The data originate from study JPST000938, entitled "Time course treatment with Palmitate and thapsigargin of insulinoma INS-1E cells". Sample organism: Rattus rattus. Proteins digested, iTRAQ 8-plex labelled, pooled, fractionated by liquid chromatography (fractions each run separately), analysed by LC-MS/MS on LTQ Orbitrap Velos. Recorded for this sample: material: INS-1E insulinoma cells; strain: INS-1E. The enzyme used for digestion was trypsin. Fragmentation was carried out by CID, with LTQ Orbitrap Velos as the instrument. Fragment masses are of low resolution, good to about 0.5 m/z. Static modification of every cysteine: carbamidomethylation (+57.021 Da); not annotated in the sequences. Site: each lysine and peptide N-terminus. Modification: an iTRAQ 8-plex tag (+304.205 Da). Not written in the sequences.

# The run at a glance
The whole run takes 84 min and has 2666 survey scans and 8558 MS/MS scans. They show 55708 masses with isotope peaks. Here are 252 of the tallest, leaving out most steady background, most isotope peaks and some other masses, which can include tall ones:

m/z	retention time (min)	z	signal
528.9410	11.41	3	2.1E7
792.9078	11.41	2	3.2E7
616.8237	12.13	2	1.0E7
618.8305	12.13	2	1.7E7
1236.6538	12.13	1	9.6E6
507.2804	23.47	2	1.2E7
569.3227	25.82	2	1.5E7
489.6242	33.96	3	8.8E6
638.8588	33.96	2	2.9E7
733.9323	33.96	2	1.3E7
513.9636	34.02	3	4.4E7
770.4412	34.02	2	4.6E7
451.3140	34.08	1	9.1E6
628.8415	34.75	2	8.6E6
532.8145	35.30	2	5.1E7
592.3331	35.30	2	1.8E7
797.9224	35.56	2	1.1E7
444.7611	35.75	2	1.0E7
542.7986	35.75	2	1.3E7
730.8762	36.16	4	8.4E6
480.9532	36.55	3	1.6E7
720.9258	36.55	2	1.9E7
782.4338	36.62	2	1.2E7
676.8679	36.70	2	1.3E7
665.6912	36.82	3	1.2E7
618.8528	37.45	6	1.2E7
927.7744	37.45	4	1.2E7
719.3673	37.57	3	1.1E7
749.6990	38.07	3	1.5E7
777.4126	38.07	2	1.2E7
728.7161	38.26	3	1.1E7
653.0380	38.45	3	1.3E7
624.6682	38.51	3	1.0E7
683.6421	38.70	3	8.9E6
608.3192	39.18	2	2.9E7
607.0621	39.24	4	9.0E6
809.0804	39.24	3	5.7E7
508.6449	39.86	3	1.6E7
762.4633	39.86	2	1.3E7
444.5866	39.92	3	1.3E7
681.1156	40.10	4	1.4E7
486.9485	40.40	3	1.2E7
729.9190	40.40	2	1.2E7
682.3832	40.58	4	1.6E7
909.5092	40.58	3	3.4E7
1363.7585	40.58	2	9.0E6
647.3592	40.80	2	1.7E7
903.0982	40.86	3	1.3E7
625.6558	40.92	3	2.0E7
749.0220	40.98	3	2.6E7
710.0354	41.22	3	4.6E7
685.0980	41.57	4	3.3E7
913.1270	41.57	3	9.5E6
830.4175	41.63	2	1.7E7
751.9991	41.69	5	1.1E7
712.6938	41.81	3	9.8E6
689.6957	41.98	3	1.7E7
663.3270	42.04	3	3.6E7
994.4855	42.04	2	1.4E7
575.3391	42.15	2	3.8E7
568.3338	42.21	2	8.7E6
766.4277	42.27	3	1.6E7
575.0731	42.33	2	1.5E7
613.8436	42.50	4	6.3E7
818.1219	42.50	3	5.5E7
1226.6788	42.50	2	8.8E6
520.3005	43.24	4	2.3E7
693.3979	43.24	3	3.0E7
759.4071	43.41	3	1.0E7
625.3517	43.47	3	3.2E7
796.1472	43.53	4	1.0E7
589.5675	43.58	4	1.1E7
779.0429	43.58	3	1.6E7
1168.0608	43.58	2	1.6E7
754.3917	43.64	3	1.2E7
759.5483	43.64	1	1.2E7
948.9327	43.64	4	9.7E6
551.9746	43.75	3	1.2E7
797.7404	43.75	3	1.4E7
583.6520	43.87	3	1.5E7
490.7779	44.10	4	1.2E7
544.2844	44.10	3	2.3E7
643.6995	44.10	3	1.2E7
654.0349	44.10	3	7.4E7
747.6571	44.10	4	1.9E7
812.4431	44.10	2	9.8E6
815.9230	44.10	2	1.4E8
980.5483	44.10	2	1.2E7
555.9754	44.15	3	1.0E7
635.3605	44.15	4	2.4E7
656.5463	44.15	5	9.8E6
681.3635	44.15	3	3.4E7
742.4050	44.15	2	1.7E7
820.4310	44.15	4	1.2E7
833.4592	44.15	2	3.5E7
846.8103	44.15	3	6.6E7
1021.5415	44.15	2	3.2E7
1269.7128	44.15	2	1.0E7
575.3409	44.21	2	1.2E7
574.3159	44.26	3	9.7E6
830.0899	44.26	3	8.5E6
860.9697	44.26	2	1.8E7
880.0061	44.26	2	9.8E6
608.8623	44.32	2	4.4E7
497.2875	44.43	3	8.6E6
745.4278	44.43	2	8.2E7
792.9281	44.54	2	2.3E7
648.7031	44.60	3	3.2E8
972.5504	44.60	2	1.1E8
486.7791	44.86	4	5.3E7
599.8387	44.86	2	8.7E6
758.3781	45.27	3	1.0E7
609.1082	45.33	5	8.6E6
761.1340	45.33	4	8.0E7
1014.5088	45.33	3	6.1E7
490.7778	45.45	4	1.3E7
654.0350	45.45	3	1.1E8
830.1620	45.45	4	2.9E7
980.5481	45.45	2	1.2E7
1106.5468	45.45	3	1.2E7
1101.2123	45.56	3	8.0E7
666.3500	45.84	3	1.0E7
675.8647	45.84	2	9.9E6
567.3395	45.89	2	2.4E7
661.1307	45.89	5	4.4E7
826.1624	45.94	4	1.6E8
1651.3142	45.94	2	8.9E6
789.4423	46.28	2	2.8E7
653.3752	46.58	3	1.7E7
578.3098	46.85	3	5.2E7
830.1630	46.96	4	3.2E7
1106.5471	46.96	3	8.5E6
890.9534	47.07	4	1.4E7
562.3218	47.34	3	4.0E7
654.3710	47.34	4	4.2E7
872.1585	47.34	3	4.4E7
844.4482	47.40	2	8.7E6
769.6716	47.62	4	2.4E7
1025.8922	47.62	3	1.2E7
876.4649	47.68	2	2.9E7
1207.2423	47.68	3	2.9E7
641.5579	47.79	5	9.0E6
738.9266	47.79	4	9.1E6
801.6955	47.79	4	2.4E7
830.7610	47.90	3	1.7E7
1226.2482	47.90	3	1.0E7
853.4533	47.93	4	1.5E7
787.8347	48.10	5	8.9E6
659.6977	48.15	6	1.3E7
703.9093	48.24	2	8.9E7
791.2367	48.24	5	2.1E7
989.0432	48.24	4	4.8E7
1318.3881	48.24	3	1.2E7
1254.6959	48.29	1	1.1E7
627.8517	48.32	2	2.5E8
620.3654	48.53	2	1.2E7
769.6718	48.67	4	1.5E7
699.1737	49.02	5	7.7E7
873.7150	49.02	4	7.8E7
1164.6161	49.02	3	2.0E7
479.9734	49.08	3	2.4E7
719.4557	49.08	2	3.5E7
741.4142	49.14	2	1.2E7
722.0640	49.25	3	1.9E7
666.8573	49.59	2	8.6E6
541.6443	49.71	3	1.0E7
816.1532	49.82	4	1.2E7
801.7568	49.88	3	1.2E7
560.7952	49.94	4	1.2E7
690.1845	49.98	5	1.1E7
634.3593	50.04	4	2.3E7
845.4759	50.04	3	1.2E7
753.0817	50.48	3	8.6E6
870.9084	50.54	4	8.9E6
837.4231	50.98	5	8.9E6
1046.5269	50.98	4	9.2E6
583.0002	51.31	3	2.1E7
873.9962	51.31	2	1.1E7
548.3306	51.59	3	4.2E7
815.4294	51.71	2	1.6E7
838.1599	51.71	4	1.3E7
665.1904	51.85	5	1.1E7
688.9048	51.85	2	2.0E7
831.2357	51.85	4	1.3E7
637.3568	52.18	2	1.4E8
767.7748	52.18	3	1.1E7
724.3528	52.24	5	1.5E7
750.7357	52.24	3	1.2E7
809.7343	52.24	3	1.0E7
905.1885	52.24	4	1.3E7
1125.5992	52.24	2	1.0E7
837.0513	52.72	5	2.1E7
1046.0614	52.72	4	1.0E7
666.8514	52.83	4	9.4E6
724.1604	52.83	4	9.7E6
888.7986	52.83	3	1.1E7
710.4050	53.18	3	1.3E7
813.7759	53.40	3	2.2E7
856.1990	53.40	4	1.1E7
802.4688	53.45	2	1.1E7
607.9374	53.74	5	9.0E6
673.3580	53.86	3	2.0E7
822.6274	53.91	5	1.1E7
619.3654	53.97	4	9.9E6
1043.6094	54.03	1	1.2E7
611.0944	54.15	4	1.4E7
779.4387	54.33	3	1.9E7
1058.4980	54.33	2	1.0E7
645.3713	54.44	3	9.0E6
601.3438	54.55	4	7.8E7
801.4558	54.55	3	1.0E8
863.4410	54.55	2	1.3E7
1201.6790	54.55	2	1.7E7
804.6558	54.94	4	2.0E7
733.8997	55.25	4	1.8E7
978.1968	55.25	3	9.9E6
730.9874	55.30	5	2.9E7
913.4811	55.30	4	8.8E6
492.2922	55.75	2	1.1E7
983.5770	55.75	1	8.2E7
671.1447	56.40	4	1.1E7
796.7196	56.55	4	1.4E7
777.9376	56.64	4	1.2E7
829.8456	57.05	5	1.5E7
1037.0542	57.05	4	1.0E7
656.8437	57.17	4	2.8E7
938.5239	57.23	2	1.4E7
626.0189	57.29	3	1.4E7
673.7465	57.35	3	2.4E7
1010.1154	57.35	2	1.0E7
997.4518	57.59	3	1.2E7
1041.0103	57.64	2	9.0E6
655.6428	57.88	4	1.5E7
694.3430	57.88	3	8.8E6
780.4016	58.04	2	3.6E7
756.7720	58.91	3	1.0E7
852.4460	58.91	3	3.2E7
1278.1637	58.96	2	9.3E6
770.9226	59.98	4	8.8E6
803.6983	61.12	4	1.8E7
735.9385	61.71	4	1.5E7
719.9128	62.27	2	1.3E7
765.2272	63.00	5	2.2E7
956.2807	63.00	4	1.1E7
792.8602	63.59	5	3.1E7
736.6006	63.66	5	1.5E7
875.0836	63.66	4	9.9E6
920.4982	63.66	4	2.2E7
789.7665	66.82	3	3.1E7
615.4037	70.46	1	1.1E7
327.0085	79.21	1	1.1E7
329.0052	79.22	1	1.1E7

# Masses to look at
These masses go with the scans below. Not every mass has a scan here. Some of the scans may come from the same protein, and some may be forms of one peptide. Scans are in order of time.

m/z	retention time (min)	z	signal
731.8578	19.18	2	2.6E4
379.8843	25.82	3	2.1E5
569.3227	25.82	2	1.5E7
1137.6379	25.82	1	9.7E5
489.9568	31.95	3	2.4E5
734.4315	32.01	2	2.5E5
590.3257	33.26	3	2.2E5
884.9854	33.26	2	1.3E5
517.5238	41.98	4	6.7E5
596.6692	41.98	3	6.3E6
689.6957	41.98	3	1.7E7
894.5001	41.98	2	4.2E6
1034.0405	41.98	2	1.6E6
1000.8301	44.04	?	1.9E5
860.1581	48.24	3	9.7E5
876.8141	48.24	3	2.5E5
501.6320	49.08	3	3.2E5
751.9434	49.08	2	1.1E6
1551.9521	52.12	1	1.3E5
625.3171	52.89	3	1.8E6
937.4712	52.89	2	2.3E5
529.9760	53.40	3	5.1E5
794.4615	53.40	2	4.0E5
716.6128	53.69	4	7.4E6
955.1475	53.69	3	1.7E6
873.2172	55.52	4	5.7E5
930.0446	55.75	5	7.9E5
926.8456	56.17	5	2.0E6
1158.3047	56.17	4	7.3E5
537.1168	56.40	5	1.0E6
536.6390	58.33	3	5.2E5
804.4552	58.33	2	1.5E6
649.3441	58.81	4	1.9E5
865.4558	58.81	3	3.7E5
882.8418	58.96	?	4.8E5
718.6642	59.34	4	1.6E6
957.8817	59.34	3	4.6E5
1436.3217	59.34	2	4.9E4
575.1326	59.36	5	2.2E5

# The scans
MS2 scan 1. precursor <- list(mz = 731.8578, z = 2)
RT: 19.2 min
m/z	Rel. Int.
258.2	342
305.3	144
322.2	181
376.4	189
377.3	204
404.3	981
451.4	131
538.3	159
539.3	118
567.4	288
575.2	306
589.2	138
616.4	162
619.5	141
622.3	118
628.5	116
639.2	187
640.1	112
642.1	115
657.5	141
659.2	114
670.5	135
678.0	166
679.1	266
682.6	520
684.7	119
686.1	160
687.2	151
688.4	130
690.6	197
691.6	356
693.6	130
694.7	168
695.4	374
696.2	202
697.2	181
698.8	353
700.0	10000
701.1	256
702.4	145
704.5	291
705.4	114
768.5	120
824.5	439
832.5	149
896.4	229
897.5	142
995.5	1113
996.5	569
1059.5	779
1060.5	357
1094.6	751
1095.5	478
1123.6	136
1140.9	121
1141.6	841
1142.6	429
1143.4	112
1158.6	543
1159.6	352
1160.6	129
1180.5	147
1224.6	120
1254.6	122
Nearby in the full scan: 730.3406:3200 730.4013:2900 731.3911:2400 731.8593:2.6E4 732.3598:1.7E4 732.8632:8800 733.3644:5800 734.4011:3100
Best hit: VYQETSEM[+15.9949]R
How sure: high
Peak annotations: b1 = 404.3 | b2 = 567.4 | b3 = 695.4 | b4 = 824.5 | y7 = 896.4 | y7 iso1 = 897.5 | b6-NH3 = 995.5 | b6-NH3 iso1 = 996.5 | y8 = 1059.5 | y8 iso1 = 1060.5 | b7 = 1141.6 | b7 iso1 = 1142.6

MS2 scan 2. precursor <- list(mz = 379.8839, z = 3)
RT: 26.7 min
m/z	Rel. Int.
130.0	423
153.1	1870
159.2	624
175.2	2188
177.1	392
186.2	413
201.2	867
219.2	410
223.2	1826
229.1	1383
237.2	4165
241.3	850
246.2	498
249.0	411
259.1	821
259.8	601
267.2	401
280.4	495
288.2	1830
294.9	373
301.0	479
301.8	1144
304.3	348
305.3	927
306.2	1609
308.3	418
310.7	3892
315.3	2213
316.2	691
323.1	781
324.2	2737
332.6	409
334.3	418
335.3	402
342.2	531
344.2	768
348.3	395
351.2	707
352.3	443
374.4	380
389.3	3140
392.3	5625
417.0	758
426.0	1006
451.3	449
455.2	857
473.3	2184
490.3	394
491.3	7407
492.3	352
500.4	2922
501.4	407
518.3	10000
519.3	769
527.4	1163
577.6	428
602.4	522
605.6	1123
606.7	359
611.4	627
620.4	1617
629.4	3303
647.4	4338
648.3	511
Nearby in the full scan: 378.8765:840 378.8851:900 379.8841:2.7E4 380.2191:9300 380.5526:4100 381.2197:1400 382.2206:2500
Best hit: SVEETLR
How sure: high
Peak annotations: y1 = 175.2 | y2 = 288.2 | b3++ = 310.7 | y5-H2O++ = 315.3 | y5++ = 324.2 | y3 = 389.3 | b1 = 392.3 | b5++ = 426.0 | b2-H2O or b6-H2O++ = 473.3 | b2 = 491.3 | b2 iso1 = 492.3 | y4 = 518.3 | y4 iso1 = 519.3 | b3-H2O = 602.4 | b3 = 620.4 | y5 = 647.4 | y5 iso1 = 648.3

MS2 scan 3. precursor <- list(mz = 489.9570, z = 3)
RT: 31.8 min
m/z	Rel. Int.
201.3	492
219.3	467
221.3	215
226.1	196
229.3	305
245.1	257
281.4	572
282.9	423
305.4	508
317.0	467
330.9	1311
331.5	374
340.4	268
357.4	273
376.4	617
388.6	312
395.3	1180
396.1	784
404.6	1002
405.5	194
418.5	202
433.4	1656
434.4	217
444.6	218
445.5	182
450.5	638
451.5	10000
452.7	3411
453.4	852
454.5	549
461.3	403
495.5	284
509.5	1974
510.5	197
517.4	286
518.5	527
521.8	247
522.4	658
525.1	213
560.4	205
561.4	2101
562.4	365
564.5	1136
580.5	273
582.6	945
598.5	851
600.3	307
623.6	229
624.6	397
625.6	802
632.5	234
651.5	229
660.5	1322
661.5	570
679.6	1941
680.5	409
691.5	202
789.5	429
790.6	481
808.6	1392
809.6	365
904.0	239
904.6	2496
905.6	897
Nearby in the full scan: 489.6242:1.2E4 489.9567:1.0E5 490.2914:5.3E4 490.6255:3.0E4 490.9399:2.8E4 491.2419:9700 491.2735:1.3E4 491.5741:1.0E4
Best hit: QQVEDLK
How sure: high
Peak annotations: b3++ = 330.9 | b4++ = 395.3 | b1 = 433.4 | y1 = 451.5 | b6++ or y6-H2O++ = 509.5 | y6++ = 518.5 | b2 = 561.4 | b2 iso1 = 562.4 | y2 = 564.5 | a3 = 632.5 | b3 = 660.5 | y3 = 679.6 | y3 iso1 = 680.5 | b4 = 789.5 | y4-H2O = 790.6 | y4 = 808.6 | y4 iso1 = 809.6 | b5 = 904.6 | b5 iso1 = 905.6

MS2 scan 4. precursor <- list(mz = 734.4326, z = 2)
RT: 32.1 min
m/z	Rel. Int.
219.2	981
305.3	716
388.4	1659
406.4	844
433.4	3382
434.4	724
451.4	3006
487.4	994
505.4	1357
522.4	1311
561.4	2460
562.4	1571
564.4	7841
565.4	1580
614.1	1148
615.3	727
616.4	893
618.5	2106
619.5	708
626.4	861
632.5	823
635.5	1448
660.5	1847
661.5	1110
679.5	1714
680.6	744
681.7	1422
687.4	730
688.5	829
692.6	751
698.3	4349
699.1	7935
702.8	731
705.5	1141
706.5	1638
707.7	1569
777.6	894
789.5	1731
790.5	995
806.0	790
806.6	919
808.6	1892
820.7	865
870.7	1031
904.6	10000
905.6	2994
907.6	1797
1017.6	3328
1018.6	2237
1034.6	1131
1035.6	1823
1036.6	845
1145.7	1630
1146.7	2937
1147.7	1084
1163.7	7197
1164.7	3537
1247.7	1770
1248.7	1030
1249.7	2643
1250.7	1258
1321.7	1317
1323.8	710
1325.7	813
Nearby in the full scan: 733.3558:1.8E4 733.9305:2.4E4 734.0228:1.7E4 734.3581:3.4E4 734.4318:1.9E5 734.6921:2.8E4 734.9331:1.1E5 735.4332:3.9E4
The same neutral mass as scan 3, in a different charge state and at about the same time. Recurring here: scan 3's b2, b3, b4, b5, y1, y2, y3 and y4.
Best hit: QQVEDLK
How sure: high
Peak annotations: b1 = 433.4 | y1 = 451.4 | b2 = 561.4 | y2 = 564.4 | y2 iso1 = 565.4 | a3 = 632.5 | b3 = 660.5 | y3 = 679.5 | y3 iso1 = 680.6 | b4 = 789.5 | y4 = 808.6 | b5 = 904.6 | b5 iso1 = 905.6 | y5 = 907.6 | b6 = 1017.6 | y6 = 1035.6 | y6 iso1 = 1036.6

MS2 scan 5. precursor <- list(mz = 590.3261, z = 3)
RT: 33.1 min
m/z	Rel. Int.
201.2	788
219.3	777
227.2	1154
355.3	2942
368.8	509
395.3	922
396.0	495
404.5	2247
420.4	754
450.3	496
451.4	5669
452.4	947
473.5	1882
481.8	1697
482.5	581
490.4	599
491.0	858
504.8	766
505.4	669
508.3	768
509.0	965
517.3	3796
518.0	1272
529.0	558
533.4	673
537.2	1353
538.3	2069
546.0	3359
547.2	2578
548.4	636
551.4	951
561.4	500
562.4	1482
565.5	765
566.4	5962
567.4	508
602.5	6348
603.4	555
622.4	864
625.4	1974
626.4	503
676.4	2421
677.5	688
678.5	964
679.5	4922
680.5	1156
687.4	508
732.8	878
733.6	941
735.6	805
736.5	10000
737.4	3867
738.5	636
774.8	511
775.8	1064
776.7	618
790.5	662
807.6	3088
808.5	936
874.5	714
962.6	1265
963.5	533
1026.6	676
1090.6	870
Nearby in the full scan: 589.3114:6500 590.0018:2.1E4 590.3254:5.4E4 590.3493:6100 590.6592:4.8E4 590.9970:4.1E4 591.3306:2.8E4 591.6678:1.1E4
Best hit: VM[+15.9949]ANPEQIDK
How sure: high
Peak annotations: y4++ or b1 = 404.5 | y1 = 451.4 | y1 iso1 = 452.4 | b6++ = 481.8 | y6++ = 517.3 | b2-H2O = 533.4 | b7++ = 546.0 | b2 = 551.4 | y7-H2O++ = 565.5 | y2 = 566.4 | y2 iso1 = 567.4 | b8++ = 602.5 | b3 = 622.4 | y3 = 679.5 | y3 iso1 = 680.5 | b4 = 736.5 | b4 iso1 = 737.4 | y4-NH3 = 790.5 | y4 = 807.6 | y4 iso1 = 808.5 | b6 = 962.6 | b6 iso1 = 963.5 | b7 = 1090.6

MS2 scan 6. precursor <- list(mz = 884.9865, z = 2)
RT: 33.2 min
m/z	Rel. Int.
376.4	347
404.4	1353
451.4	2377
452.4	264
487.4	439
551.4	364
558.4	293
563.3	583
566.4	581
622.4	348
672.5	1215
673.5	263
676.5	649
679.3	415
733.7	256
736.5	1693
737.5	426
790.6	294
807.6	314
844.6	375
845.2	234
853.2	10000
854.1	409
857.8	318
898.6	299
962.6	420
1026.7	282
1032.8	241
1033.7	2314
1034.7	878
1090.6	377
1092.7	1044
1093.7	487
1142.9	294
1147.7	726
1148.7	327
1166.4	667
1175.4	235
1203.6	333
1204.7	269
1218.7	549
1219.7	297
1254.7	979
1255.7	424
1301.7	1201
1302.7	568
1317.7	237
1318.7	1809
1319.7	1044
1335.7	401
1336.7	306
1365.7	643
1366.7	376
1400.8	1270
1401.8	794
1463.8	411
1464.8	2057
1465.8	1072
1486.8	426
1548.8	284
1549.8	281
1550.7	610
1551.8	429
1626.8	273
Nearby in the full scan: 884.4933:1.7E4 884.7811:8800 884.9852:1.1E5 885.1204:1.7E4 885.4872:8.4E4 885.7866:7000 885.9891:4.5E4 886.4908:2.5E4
Same neutral mass as scan 5, in a different charge state and at about the same time. Shared peaks include that scan's b2, b3, b4, b6, b7, y1, y2 and y4.
Best hit: VM[+15.9949]ANPEQIDK
How sure: high
Peak annotations: a1 = 376.4 | b1 = 404.4 | y1 = 451.4 | y1 iso1 = 452.4 | b2 = 551.4 | y2 = 566.4 | b3 = 622.4 | b4 = 736.5 | b4 iso1 = 737.5 | y4-NH3 = 790.6 | y4 = 807.6 | b6 = 962.6 | y6 = 1033.7 | y6 iso1 = 1034.7 | b7 = 1090.6 | y7 = 1147.7 | y7 iso1 = 1148.7 | b8 = 1203.6 | b8 iso1 = 1204.7 | y8 = 1218.7 | y8 iso1 = 1219.7 | b9-NH3 = 1301.7 | b9-NH3 iso1 = 1302.7 | b9 = 1318.7 | b9 iso1 = 1319.7 | y9 = 1365.7 | y9 iso1 = 1366.7

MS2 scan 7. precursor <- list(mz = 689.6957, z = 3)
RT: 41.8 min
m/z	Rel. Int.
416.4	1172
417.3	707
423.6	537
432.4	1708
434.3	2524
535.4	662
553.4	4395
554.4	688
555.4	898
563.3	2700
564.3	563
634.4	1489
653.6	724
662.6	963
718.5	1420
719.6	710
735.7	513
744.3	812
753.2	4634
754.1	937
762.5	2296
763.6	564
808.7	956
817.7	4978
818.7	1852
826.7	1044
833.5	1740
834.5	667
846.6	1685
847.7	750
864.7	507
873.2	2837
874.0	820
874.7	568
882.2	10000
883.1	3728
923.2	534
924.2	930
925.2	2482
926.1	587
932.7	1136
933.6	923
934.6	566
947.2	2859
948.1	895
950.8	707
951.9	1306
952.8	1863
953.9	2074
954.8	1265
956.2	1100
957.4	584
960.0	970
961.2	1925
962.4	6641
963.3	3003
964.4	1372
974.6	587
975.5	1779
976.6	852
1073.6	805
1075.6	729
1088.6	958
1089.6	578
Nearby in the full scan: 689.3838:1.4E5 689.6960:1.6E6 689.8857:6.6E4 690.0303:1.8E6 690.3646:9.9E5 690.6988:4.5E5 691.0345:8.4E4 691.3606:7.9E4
Best hit: EEAQAEIEQYRLQR
How sure: high
Peak annotations: y3 = 416.4 | y6++ = 432.4 | b1 = 434.3 | a2 = 535.4 | y8++ = 553.4 | y4-NH3 = 555.4 | b2 = 563.3 | b2 iso1 = 564.3 | b3 = 634.4 | y10++ = 653.6 | y5-NH3 = 718.5 | y5-NH3 iso1 = 719.6 | y12++ = 753.2 | b4 = 762.5 | b4 iso1 = 763.6 | y13++ = 817.7 | b11++ = 826.7 | b5 = 833.5 | b5 iso1 = 834.5 | b13++ = 947.2 | b6 = 962.4 | b6 iso1 = 963.3 | y7-H2O = 974.6 | y7-NH3 = 975.5 | y7-NH3 iso1 = 976.6 | b7 = 1075.6 | y8-NH3 = 1088.6 | y8-NH3 iso1 = 1089.6

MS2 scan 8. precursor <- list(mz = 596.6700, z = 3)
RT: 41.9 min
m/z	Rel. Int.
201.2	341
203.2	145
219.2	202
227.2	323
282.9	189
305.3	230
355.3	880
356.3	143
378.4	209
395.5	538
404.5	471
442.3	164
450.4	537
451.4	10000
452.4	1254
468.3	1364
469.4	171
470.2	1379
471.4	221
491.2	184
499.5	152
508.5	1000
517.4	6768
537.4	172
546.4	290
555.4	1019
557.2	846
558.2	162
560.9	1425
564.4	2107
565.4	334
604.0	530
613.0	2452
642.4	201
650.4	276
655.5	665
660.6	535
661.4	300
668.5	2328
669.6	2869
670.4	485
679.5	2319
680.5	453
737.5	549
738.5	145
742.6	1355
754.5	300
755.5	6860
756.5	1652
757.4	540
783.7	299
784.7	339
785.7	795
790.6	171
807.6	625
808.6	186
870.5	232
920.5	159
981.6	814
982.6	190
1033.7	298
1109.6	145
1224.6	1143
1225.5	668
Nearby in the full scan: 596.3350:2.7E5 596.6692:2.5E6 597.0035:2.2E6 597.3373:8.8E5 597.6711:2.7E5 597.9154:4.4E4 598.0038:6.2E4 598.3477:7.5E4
Best hit: YSLSPEQDIK
How sure: high
Peak annotations: y4++ = 404.5 | y1 = 451.4 | y1 iso1 = 452.4 | b1 = 468.3 | b1 iso1 = 469.4 | y6-H2O++ = 508.5 | y6++ = 517.4 | b2 or b7++ = 555.4 | y7++ = 560.9 | y2 = 564.4 | y2 iso1 = 565.4 | b8-H2O++ = 604.0 | b8++ = 613.0 | b3-H2O = 650.4 | b3 = 668.5 | b9++ = 669.6 | y3 = 679.5 | y3 iso1 = 680.5 | b4-H2O = 737.5 | b4-H2O iso1 = 738.5 | b4 = 755.5 | b4 iso1 = 756.5 | y4 = 807.6 | y4 iso1 = 808.6 | b6 = 981.6 | b6 iso1 = 982.6 | y6 = 1033.7 | b7 = 1109.6 | b8 = 1224.6 | b8 iso1 = 1225.5

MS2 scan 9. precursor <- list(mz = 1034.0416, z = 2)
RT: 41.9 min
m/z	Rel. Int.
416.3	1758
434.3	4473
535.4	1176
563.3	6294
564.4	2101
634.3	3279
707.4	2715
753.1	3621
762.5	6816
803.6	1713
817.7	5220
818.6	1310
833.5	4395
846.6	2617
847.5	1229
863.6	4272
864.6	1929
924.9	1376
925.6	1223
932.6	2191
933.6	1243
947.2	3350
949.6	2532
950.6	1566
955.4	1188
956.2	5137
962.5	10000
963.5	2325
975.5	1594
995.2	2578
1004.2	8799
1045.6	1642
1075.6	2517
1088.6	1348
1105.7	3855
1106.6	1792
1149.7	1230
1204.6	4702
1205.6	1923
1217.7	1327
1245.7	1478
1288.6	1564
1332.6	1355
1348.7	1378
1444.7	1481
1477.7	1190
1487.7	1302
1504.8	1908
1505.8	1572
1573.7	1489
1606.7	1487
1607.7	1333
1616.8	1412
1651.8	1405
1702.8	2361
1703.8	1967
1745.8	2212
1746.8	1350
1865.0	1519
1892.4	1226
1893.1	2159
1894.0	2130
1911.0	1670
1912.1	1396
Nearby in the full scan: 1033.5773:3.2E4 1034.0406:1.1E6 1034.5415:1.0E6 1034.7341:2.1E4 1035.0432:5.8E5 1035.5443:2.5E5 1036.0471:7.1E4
Same neutral mass as scan 7, at another charge and at about the same time. The peaks in common include that scan's b4, b5, b6, b7, b13++, y3, y12++ and y13++.
Best hit: EEAQAEIEQYRLQR
How sure: high
Peak annotations: y3 = 416.3 | b1 = 434.3 | a2 = 535.4 | b2 = 563.3 | b2 iso1 = 564.4 | b3 = 634.3 | y12++ = 753.1 | b4 = 762.5 | y13++ = 817.7 | b5 = 833.5 | y6-NH3 = 846.6 | y6-NH3 iso1 = 847.5 | y6 = 863.6 | y6 iso1 = 864.6 | b13++ = 947.2 | b6 = 962.5 | b6 iso1 = 963.5 | y7-NH3 = 975.5 | b7 = 1075.6 | y8-NH3 = 1088.6 | y8 = 1105.7 | y8 iso1 = 1106.6 | b8 = 1204.6 | b8 iso1 = 1205.6 | y9-NH3 = 1217.7 | b9 = 1332.6 | b10-H2O = 1477.7 | y12 = 1504.8 | y12 iso1 = 1505.8 | b11 = 1651.8 | a13 = 1865.0 | b13 = 1893.1 | b13 iso1 = 1894.0

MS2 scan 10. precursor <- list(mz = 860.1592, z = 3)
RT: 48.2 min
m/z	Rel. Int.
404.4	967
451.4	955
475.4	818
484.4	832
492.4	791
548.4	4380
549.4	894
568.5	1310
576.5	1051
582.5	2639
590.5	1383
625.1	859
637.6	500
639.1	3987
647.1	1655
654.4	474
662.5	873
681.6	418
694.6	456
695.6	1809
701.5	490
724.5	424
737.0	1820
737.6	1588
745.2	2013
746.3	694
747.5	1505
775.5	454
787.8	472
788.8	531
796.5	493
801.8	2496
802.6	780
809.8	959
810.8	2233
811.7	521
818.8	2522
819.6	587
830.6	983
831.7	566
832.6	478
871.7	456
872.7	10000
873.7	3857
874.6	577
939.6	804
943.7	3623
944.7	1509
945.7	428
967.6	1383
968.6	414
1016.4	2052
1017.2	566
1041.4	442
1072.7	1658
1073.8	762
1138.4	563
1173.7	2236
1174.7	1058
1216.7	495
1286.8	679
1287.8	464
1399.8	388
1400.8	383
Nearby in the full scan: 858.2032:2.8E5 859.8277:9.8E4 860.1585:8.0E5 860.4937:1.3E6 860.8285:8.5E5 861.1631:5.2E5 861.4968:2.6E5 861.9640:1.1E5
Best hit: VAPEEHP[+15.9949]VLLTEAPLNPK
How sure: medium
Other candidates: VAPEEH[+15.9949]PVLLTEAPLNPK (very low)
The fragments leave the site open.
Peak annotations (best match): b1 = 404.4 | y1 = 451.4 | b2 = 475.4 | b6++ = 484.4 | y2 = 548.4 | y2 iso1 = 549.4 | b8++ = 590.5 | b9++ = 647.1 | y3 = 662.5 | b10-H2O++ = 694.6 | b4 = 701.5 | b11-H2O++ = 745.2 | y4 = 775.5 | b12-H2O++ = 809.8 | b12++ = 818.8 | b5 = 830.6 | b5 iso1 = 831.7 | y5 = 872.7 | y5 iso1 = 873.7 | y14++ or a6 = 939.6 | y6 = 943.7 | y6 iso1 = 944.7 | b6 = 967.6 | b6 iso1 = 968.6 | b16++ = 1016.4 | y7 = 1072.7 | y7 iso1 = 1073.8 | y8 = 1173.7 | y8 iso1 = 1174.7 | y9 = 1286.8 | y9 iso1 = 1287.8 | y10 = 1399.8 | y10 iso1 = 1400.8

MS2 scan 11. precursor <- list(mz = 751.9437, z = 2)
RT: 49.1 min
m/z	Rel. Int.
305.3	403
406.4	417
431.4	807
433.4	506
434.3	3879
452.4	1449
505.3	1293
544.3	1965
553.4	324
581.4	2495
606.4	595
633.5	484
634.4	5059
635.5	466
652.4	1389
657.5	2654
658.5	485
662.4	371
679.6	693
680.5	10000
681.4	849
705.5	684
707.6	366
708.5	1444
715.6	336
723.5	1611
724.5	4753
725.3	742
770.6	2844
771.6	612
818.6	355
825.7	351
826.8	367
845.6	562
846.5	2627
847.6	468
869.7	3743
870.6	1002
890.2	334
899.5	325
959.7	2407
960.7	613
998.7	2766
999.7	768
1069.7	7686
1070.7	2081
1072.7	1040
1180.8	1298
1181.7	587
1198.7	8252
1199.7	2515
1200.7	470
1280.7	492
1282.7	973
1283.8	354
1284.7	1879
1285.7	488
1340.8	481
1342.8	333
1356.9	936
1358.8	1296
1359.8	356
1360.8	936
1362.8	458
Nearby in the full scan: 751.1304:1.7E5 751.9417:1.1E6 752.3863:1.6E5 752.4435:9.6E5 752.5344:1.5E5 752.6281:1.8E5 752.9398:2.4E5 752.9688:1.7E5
Best hit: EAEVLLLQQR
How sure: high
Peak annotations: a1 = 406.4 | y3 = 431.4 | b1 = 434.3 | b2 = 505.3 | y4 = 544.3 | a3 = 606.4 | b3 = 634.4 | b3 iso1 = 635.5 | y5 = 657.5 | y5 iso1 = 658.5 | a4 = 705.5 | y6 = 770.6 | y6 iso1 = 771.6 | a5 = 818.6 | b5 = 846.5 | b5 iso1 = 847.6 | y7 = 869.7 | y7 iso1 = 870.6 | b6 = 959.7 | b6 iso1 = 960.7 | y8 = 998.7 | y8 iso1 = 999.7 | y9 = 1069.7 | y9 iso1 = 1070.7 | b7 = 1072.7

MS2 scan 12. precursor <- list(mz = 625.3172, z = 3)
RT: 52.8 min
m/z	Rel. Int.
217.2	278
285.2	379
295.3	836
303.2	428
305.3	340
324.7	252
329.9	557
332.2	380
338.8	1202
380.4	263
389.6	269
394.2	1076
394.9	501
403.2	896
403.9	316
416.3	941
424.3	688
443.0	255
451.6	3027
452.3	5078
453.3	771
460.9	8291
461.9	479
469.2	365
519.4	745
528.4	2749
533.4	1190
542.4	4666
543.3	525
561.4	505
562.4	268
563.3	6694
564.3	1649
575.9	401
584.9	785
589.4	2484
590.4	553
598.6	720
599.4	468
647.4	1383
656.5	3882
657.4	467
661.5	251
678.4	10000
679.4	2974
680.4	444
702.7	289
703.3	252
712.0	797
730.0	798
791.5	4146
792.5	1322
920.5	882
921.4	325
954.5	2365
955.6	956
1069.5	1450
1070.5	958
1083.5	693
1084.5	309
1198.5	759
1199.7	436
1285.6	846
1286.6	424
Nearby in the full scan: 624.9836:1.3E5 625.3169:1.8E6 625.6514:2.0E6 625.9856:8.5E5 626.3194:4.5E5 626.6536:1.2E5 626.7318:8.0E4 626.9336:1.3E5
Best hit: FHSEDYIDFLQR
How sure: high
Peak annotations: y2-H2O = 285.2 | b2++ = 295.3 | y2 = 303.2 | b3++ = 338.8 | b4++ = 403.2 | y3 = 416.3 | a1 = 424.3 | b1 = 452.3 | b1 iso1 = 453.3 | b5++ = 460.9 | b6-H2O++ = 533.4 | b6++ = 542.4 | a2 = 561.4 | y4 = 563.3 | y4 iso1 = 564.3 | b2 = 589.4 | b2 iso1 = 590.4 | b8-H2O++ = 647.4 | b8++ = 656.5 | y5-NH3 = 661.5 | y5 = 678.4 | y5 iso1 = 679.4 | y11++ = 712.0 | b9++ = 730.0 | y6 = 791.5 | y6 iso1 = 792.5 | b5 = 920.5 | b5 iso1 = 921.4 | y7 = 954.5 | y7 iso1 = 955.6 | y8 = 1069.5 | y8 iso1 = 1070.5 | b6 = 1083.5 | b6 iso1 = 1084.5 | y9 = 1198.5 | y9 iso1 = 1199.7 | y10 = 1285.6 | y10 iso1 = 1286.6

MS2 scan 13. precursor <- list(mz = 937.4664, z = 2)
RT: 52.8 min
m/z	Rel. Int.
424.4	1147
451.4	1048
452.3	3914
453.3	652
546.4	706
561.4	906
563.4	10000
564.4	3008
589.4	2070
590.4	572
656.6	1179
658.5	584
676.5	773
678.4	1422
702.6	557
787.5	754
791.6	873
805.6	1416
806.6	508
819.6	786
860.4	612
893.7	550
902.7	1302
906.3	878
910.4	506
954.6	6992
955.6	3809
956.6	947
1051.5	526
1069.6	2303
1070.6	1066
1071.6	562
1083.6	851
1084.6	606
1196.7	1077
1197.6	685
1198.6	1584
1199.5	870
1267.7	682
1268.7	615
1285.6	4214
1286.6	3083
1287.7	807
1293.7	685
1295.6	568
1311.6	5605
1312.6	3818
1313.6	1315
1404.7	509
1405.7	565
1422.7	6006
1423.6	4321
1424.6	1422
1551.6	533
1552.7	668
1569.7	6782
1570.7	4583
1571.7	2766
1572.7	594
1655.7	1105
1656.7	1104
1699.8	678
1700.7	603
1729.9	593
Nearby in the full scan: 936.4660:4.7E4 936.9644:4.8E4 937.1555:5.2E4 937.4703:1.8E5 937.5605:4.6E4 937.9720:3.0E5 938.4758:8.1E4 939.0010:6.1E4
Same neutral mass as scan 12, at another charge and at about the same time. Recurring here: that scan's b8++, y4, y5, y6, y7, y8, y9 and y10.
Best hit: FHSEDYIDFLQR
How sure: high
Peak annotations: a1 = 424.4 | b1 = 452.3 | b1 iso1 = 453.3 | y4-NH3 = 546.4 | a2 = 561.4 | y4 = 563.4 | y4 iso1 = 564.4 | b2 = 589.4 | b2 iso1 = 590.4 | b8++ = 656.6 | b3-H2O = 658.5 | b3 = 676.5 | y5 = 678.4 | b4-H2O = 787.5 | y6 = 791.6 | b4 = 805.6 | b4 iso1 = 806.6 | y7 = 954.6 | y7 iso1 = 955.6 | y8-H2O = 1051.5 | y8 = 1069.6 | y8 iso1 = 1070.6 | b6 = 1083.6 | b6 iso1 = 1084.6 | b7 = 1196.7 | b7 iso1 = 1197.6 | y9 = 1198.6 | y9 iso1 = 1199.5 | y10-H2O = 1267.7 | y10 = 1285.6 | y10 iso1 = 1286.6 | b8-H2O = 1293.7 | b8 = 1311.6 | b8 iso1 = 1312.6 | y11-H2O = 1404.7 | y11-NH3 = 1405.7 | y11 = 1422.7 | y11 iso1 = 1423.6 | b11 = 1699.8 | b11 iso1 = 1700.7

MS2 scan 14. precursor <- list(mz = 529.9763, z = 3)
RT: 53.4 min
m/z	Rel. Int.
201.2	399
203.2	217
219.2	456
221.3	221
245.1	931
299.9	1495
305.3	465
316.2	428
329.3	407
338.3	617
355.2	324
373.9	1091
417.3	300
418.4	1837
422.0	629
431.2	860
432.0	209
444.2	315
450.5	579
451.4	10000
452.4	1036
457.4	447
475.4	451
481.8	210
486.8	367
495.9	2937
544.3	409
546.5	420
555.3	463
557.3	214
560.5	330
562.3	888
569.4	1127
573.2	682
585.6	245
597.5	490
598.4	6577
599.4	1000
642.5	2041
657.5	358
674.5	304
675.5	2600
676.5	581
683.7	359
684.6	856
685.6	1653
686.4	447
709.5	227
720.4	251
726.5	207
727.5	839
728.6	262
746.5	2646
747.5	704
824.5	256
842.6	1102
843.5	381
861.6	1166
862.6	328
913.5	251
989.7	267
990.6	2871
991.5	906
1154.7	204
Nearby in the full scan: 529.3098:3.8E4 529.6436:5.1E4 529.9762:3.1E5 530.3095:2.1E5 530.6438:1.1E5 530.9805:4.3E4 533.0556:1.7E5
Best hit: LGSLADEFK
How sure: high
Peak annotations: y2++ = 299.9 | b4-H2O++ = 329.3 | b4++ = 338.3 | b5++ = 373.9 | b1 = 418.4 | y4++ = 422.0 | b6++ = 431.2 | y1 = 451.4 | y1 iso1 = 452.4 | b2 = 475.4 | b7-H2O++ = 486.8 | b7++ = 495.9 | y7++ = 557.3 | b3 = 562.3 | b8++ = 569.4 | y2 = 598.4 | y2 iso1 = 599.4 | b4-H2O = 657.5 | b4 = 675.5 | b4 iso1 = 676.5 | y3-H2O = 709.5 | y3 = 727.5 | b5 = 746.5 | b5 iso1 = 747.5 | y4-H2O = 824.5 | y4 = 842.6 | b6 = 861.6 | b6 iso1 = 862.6 | y5 = 913.5 | b7 = 990.6 | b7 iso1 = 991.5

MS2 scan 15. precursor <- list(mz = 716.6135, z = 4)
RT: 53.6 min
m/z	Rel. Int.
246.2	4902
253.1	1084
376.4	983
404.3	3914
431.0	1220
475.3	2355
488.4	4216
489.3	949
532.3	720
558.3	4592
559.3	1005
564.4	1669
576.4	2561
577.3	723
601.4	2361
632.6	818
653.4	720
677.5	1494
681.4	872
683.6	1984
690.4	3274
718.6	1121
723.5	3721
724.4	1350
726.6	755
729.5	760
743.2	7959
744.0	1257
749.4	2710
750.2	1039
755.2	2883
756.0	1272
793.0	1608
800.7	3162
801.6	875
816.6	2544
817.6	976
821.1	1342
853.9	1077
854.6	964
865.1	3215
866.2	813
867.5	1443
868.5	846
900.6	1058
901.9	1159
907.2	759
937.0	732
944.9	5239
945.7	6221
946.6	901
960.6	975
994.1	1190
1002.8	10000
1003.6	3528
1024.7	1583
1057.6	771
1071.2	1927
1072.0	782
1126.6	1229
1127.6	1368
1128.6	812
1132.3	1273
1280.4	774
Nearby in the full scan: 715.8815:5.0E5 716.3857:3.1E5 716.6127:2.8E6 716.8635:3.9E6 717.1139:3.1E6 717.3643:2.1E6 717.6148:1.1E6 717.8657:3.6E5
Best hit: VATFHDCEDAARELQSQILEAR
How sure: high
Peak annotations: y2 = 246.2 | a1 = 376.4 | b1 = 404.3 | b5++ = 431.0 | b2 = 475.3 | y4 = 488.4 | y4 iso1 = 489.3 | b3-H2O = 558.3 | b3-H2O iso1 = 559.3 | b3 = 576.4 | b3 iso1 = 577.3 | y5 = 601.4 | b15+++ = 683.6 | b9++ = 690.4 | b4 = 723.5 | b4 iso1 = 724.4 | y6 = 729.5 | y13++ = 743.2 | b17+++ = 755.2 | b18+++ = 793.0 | y14++ = 800.7 | y7 = 816.6 | y7 iso1 = 817.6 | y21+++ = 821.1 | y15++ = 865.1 | y16++ = 944.9 | b14++ = 960.6 | y17++ = 1002.8 | b15++ = 1024.7 | y9 = 1057.6 | y18++ = 1071.2 | b17++ = 1132.3

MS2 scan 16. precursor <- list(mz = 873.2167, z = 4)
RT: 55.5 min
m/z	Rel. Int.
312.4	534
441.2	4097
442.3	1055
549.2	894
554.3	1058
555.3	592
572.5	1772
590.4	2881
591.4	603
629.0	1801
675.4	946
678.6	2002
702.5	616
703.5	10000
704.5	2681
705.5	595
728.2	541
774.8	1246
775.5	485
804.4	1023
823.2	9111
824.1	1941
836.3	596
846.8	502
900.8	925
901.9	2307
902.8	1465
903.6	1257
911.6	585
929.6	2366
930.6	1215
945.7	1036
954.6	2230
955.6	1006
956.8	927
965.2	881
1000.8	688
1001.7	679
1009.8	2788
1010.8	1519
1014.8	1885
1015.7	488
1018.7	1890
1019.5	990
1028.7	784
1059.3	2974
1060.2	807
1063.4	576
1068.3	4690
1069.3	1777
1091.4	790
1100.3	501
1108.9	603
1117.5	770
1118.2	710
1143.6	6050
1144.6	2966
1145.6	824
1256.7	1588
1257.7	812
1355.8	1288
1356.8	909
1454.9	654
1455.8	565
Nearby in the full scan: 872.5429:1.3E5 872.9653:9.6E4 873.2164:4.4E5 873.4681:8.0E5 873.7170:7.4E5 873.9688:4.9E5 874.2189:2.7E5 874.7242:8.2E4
Best hit: GLDIPEVDLVVQSCP[+15.9949]PKDVESYIHR
How sure: very low
Other candidates: GLDIPEVDLVVQSCPP[+15.9949]KDVESYIHR (very low)
The fragments leave the site open.
Peak annotations (best match): y2 = 312.4 | b3-H2O or b8++ = 572.5 | b3 = 590.4 | b3 iso1 = 591.4 | b9++ = 629.0 | y5 = 675.4 | b10++ = 678.6 | b4 = 703.5 | b4 iso1 = 704.5 | y6 = 804.4 | b6 = 929.6 | b6 iso1 = 930.6 | y13-H2O++ = 945.7 | y13++ = 954.6 | y14++ or y8 = 1018.7 | b7 = 1028.7 | y15-H2O++ = 1059.3 | y15++ = 1068.3 | b8 = 1143.6 | b8 iso1 = 1144.6 | b9 = 1256.7 | b9 iso1 = 1257.7 | b10 = 1355.8 | b10 iso1 = 1356.8 | b11 = 1454.9 | b11 iso1 = 1455.8

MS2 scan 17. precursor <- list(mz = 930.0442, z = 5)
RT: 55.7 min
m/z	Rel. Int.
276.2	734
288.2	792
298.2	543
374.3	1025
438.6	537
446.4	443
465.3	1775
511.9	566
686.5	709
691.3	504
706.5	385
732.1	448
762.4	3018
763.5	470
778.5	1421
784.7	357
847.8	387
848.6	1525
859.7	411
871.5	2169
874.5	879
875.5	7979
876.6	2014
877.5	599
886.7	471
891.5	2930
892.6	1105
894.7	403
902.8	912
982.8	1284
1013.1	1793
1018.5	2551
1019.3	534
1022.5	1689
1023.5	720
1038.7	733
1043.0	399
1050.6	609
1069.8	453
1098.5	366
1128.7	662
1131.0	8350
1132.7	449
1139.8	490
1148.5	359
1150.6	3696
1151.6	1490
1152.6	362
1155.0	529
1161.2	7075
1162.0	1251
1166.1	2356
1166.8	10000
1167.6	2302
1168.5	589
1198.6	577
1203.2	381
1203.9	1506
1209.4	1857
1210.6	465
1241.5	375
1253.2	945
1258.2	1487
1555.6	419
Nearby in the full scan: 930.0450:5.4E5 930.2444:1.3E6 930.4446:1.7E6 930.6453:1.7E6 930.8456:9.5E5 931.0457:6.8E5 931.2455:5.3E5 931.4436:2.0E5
Best hit: CPEALFQPSFLGM[+31.9898]ESCGIHETTFNSIM[+15.9949]KCDVDIR
How sure: very low
Other candidates: CPEALFQP[+15.9949]SFLGM[+31.9898]ESCGIHETTFNSIMKCDVDIR (very low)
The fragments leave the site open.
Peak annotations (best match): y2 = 288.2 | b1 = 465.3 | b3 = 691.3 | b4 = 762.4 | b4 iso1 = 763.5 | b5 = 875.5 | b5 iso1 = 876.6 | y23+++ = 1018.5 | b6 = 1022.5 | b6 iso1 = 1023.5 | b7 = 1150.6 | b7 iso1 = 1151.6 | y29+++ = 1258.2

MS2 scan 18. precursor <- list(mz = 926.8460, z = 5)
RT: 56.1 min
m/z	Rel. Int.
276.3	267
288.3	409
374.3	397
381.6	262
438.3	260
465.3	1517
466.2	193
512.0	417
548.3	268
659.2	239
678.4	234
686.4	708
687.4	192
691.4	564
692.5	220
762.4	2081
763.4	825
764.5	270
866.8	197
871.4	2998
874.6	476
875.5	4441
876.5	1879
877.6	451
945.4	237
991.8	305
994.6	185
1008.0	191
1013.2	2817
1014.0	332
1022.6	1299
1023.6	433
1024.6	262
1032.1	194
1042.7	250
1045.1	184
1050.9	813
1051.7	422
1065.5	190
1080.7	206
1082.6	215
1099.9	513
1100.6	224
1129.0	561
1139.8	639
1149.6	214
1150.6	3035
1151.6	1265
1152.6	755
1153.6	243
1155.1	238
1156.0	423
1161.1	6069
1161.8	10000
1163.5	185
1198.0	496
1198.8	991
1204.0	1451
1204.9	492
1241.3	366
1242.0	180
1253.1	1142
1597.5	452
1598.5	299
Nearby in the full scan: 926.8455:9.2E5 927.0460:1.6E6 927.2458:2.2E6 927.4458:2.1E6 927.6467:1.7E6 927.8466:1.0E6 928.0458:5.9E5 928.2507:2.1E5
Best hit: CPEALFQPSFLGM[+15.9949]ESCGIHETTFNSIM[+15.9949]KCDVDIR
How sure: fairly high
Peak annotations: y2 = 288.3 | b1 = 465.3 | b1 iso1 = 466.2 | b3 = 691.4 | b3 iso1 = 692.5 | b4 = 762.4 | b4 iso1 = 763.4 | b5 = 875.5 | b5 iso1 = 876.5 | y23+++ = 1013.2 | b6 = 1022.6 | b6 iso1 = 1023.6 | y24+++ = 1050.9 | b7 = 1150.6 | b7 iso1 = 1151.6 | y27+++ = 1161.1 | y28+++ = 1204.0

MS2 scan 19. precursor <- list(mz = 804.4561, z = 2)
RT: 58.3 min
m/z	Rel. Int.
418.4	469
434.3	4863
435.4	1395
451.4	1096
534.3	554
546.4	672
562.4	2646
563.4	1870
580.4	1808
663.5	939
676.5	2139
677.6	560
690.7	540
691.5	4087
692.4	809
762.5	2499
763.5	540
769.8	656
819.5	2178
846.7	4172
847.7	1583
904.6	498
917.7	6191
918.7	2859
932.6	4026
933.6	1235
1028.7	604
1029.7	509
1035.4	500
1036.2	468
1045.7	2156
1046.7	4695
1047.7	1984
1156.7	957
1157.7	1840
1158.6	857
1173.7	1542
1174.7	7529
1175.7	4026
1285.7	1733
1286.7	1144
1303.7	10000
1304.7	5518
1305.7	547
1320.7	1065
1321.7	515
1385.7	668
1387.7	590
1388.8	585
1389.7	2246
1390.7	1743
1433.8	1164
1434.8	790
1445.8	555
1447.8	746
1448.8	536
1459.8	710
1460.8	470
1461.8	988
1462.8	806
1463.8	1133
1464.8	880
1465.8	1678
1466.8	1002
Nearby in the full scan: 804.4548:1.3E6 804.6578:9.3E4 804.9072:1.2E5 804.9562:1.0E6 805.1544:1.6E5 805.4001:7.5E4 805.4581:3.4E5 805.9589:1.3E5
Best hit: EQEAGLLQFLR
How sure: high
Peak annotations: y3-NH3 = 418.4 | b1 = 434.3 | y3 = 435.4 | a2 = 534.3 | y4-NH3 = 546.4 | b2 = 562.4 | y4 = 563.4 | a3 = 663.5 | y5 = 676.5 | y5 iso1 = 677.6 | b3 = 691.5 | b3 iso1 = 692.4 | b4 = 762.5 | b4 iso1 = 763.5 | b5 = 819.5 | y7 = 846.7 | y7 iso1 = 847.7 | a6 = 904.6 | y8 = 917.7 | y8 iso1 = 918.7 | b6 = 932.6 | b6 iso1 = 933.6 | b7 = 1045.7 | y9 = 1046.7 | y9 iso1 = 1047.7 | b8-NH3 or y10-H2O = 1156.7 | y10-NH3 = 1157.7 | y10-NH3 iso1 = 1158.6 | b8 = 1173.7 | y10 = 1174.7 | y10 iso1 = 1175.7 | b9-NH3 = 1303.7 | b9-NH3 iso1 = 1304.7 | b9 = 1320.7 | b9 iso1 = 1321.7 | b10 = 1433.8 | b10 iso1 = 1434.8

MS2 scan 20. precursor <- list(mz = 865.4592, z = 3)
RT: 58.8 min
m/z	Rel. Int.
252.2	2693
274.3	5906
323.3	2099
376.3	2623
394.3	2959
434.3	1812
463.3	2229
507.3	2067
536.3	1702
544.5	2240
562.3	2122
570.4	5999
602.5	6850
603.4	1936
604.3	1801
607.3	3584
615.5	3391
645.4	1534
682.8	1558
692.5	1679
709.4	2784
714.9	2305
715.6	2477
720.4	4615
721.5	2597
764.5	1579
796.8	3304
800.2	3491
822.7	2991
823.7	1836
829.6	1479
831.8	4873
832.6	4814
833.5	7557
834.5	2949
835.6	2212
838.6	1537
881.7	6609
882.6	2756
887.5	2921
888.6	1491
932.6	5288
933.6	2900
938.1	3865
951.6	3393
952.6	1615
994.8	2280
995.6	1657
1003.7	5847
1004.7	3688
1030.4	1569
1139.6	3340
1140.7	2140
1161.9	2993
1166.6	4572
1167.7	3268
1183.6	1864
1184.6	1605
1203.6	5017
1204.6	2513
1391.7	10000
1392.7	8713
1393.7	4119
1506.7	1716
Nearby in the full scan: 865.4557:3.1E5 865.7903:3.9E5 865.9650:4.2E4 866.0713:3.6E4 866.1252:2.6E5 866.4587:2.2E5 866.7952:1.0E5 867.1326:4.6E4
Best hit: ASVM[+15.9949]LEHDPQYAVILAFDVR
How sure: high
Peak annotations: y2 = 274.3 | b1 = 376.3 | b2 = 463.3 | y4 = 536.3 | b3 = 562.3 | b8++ = 602.5 | y5 = 607.3 | b4 = 709.4 | b10++ = 714.9 | y6 = 720.4 | y6 iso1 = 721.5 | b11++ = 796.8 | y14++ = 822.7 | b12++ = 831.8 | y7 = 833.5 | y7 iso1 = 834.5 | b13++ = 881.7 | y8 = 932.6 | y8 iso1 = 933.6 | b14++ = 938.1 | b6 = 951.6 | b6 iso1 = 952.6 | b15++ = 994.8 | y9 = 1003.7 | y9 iso1 = 1004.7 | b16++ = 1030.4 | y10 = 1166.6 | y10 iso1 = 1167.7 | b8 = 1203.6 | b8 iso1 = 1204.6 | y12 = 1391.7 | y12 iso1 = 1392.7 | y13 = 1506.7

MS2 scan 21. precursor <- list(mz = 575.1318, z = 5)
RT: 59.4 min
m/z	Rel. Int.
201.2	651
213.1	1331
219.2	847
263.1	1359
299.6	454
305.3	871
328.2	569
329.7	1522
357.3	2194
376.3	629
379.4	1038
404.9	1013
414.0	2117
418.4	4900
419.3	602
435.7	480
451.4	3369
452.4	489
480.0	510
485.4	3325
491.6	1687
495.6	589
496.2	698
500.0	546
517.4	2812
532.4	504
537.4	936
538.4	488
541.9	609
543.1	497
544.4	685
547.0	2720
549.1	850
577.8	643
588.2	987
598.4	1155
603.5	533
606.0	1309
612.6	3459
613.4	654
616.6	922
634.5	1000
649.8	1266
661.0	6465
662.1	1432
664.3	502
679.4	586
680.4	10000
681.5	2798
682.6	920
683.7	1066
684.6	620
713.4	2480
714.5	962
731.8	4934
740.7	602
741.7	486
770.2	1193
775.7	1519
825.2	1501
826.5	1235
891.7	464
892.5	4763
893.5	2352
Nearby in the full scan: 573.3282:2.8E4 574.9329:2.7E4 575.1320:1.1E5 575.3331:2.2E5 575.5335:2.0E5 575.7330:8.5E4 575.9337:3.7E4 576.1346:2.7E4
Best hit: LFDPDPQKVLQGVIDM[+15.9949]K
How sure: high
Peak annotations: y3++ = 357.3 | y4++ = 414.0 | b1 = 418.4 | b1 iso1 = 419.3 | y1 = 451.4 | y1 iso1 = 452.4 | a2 = 537.4 | y2 = 598.4 | y8++ = 612.6 | y12+++ = 661.0 | b3 = 680.4 | b3 iso1 = 681.5 | y3 = 713.4 | y3 iso1 = 714.5 | y14+++ = 731.8 | b8++ = 775.7 | b9++ = 825.2 | y4 = 826.5 | b5 = 892.5 | b5 iso1 = 893.5

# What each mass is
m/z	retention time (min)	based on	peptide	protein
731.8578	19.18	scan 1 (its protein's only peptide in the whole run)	VYQETSEM[+15.9949]R	Mlf2 (rests on one peptide)
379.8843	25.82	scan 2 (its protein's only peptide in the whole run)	SVEETLR	Prdx3 (rests on one peptide)
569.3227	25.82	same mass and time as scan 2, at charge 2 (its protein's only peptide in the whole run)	SVEETLR	Prdx3 (rests on one peptide)
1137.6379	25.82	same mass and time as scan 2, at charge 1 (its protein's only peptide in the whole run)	SVEETLR	Prdx3 (rests on one peptide)
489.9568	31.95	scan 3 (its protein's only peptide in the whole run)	QQVEDLK	Usf1 (rests on one peptide)
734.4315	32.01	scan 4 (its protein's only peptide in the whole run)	QQVEDLK	Usf1 (rests on one peptide)
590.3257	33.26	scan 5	VM[+15.9949]ANPEQIDK	G22p1
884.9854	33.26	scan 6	VM[+15.9949]ANPEQIDK	G22p1
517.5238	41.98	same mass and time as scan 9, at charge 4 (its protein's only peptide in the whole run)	EEAQAEIEQYRLQR	Atp6v1g1 (rests on one peptide)
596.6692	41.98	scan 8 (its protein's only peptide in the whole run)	YSLSPEQDIK	Acot9 (rests on one peptide)
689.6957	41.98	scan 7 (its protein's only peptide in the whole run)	EEAQAEIEQYRLQR	Atp6v1g1 (rests on one peptide)
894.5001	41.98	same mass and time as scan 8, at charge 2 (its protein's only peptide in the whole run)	YSLSPEQDIK	Acot9 (rests on one peptide)
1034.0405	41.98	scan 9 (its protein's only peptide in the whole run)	EEAQAEIEQYRLQR	Atp6v1g1 (rests on one peptide)
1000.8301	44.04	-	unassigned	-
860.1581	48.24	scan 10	VAPEEHP[+15.9949]VLLTEAPLNPK (uncertain)	Actg1 (or a close relative), if the peptide is right
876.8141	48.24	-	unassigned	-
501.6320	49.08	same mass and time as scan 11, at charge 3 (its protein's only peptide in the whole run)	EAEVLLLQQR	Ppl (rests on one peptide)
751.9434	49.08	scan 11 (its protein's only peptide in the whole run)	EAEVLLLQQR	Ppl (rests on one peptide)
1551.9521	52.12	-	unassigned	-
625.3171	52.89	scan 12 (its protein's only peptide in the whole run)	FHSEDYIDFLQR	Hdac3 (rests on one peptide)
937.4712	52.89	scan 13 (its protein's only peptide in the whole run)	FHSEDYIDFLQR	Hdac3 (rests on one peptide)
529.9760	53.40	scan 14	LGSLADEFK	G22p1
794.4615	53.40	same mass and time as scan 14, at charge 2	LGSLADEFK	G22p1
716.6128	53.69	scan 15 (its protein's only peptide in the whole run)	VATFHDCEDAARELQSQILEAR	Dpm3 (rests on one peptide)
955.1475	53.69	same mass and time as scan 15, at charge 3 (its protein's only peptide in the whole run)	VATFHDCEDAARELQSQILEAR	Dpm3 (rests on one peptide)
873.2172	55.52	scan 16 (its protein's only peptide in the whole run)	GLDIPEVDLVVQSCP[+15.9949]PKDVESYIHR (only a guess)	Ddx21, if the peptide is right (rests on one peptide)
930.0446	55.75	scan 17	CPEALFQPSFLGM[+31.9898]ESCGIHETTFNSIM[+15.9949]KCDVDIR (only a guess)	Actg1 (or a close relative), if the peptide is right
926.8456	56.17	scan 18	CPEALFQPSFLGM[+15.9949]ESCGIHETTFNSIM[+15.9949]KCDVDIR	Actg1 (or a close relative)
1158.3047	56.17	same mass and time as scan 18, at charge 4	CPEALFQPSFLGM[+15.9949]ESCGIHETTFNSIM[+15.9949]KCDVDIR	Actg1 (or a close relative)
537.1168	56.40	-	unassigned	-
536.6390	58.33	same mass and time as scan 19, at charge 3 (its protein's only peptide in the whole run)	EQEAGLLQFLR	Hspbp1 (rests on one peptide)
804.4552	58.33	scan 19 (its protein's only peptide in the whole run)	EQEAGLLQFLR	Hspbp1 (rests on one peptide)
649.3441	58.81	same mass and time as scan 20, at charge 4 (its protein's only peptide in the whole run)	ASVM[+15.9949]LEHDPQYAVILAFDVR	Eif5b (rests on one peptide)
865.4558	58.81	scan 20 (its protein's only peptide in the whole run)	ASVM[+15.9949]LEHDPQYAVILAFDVR	Eif5b (rests on one peptide)
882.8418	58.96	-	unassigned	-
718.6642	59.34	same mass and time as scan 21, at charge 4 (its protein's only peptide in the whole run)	LFDPDPQKVLQGVIDM[+15.9949]K	Armc8 (rests on one peptide)
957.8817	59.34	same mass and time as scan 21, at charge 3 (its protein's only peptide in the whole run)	LFDPDPQKVLQGVIDM[+15.9949]K	Armc8 (rests on one peptide)
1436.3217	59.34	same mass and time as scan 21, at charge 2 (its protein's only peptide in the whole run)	LFDPDPQKVLQGVIDM[+15.9949]K	Armc8 (rests on one peptide)
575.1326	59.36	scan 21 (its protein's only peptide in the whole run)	LFDPDPQKVLQGVIDM[+15.9949]K	Armc8 (rests on one peptide)

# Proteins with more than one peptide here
- Scans 5, 6 and 14: 2 peptides of X-ray repair cross-complementing protein 6 (G22p1, Q8VIB1, Rattus norvegicus). These scans cover residues 450-459 and 516-524 of its 609 residues.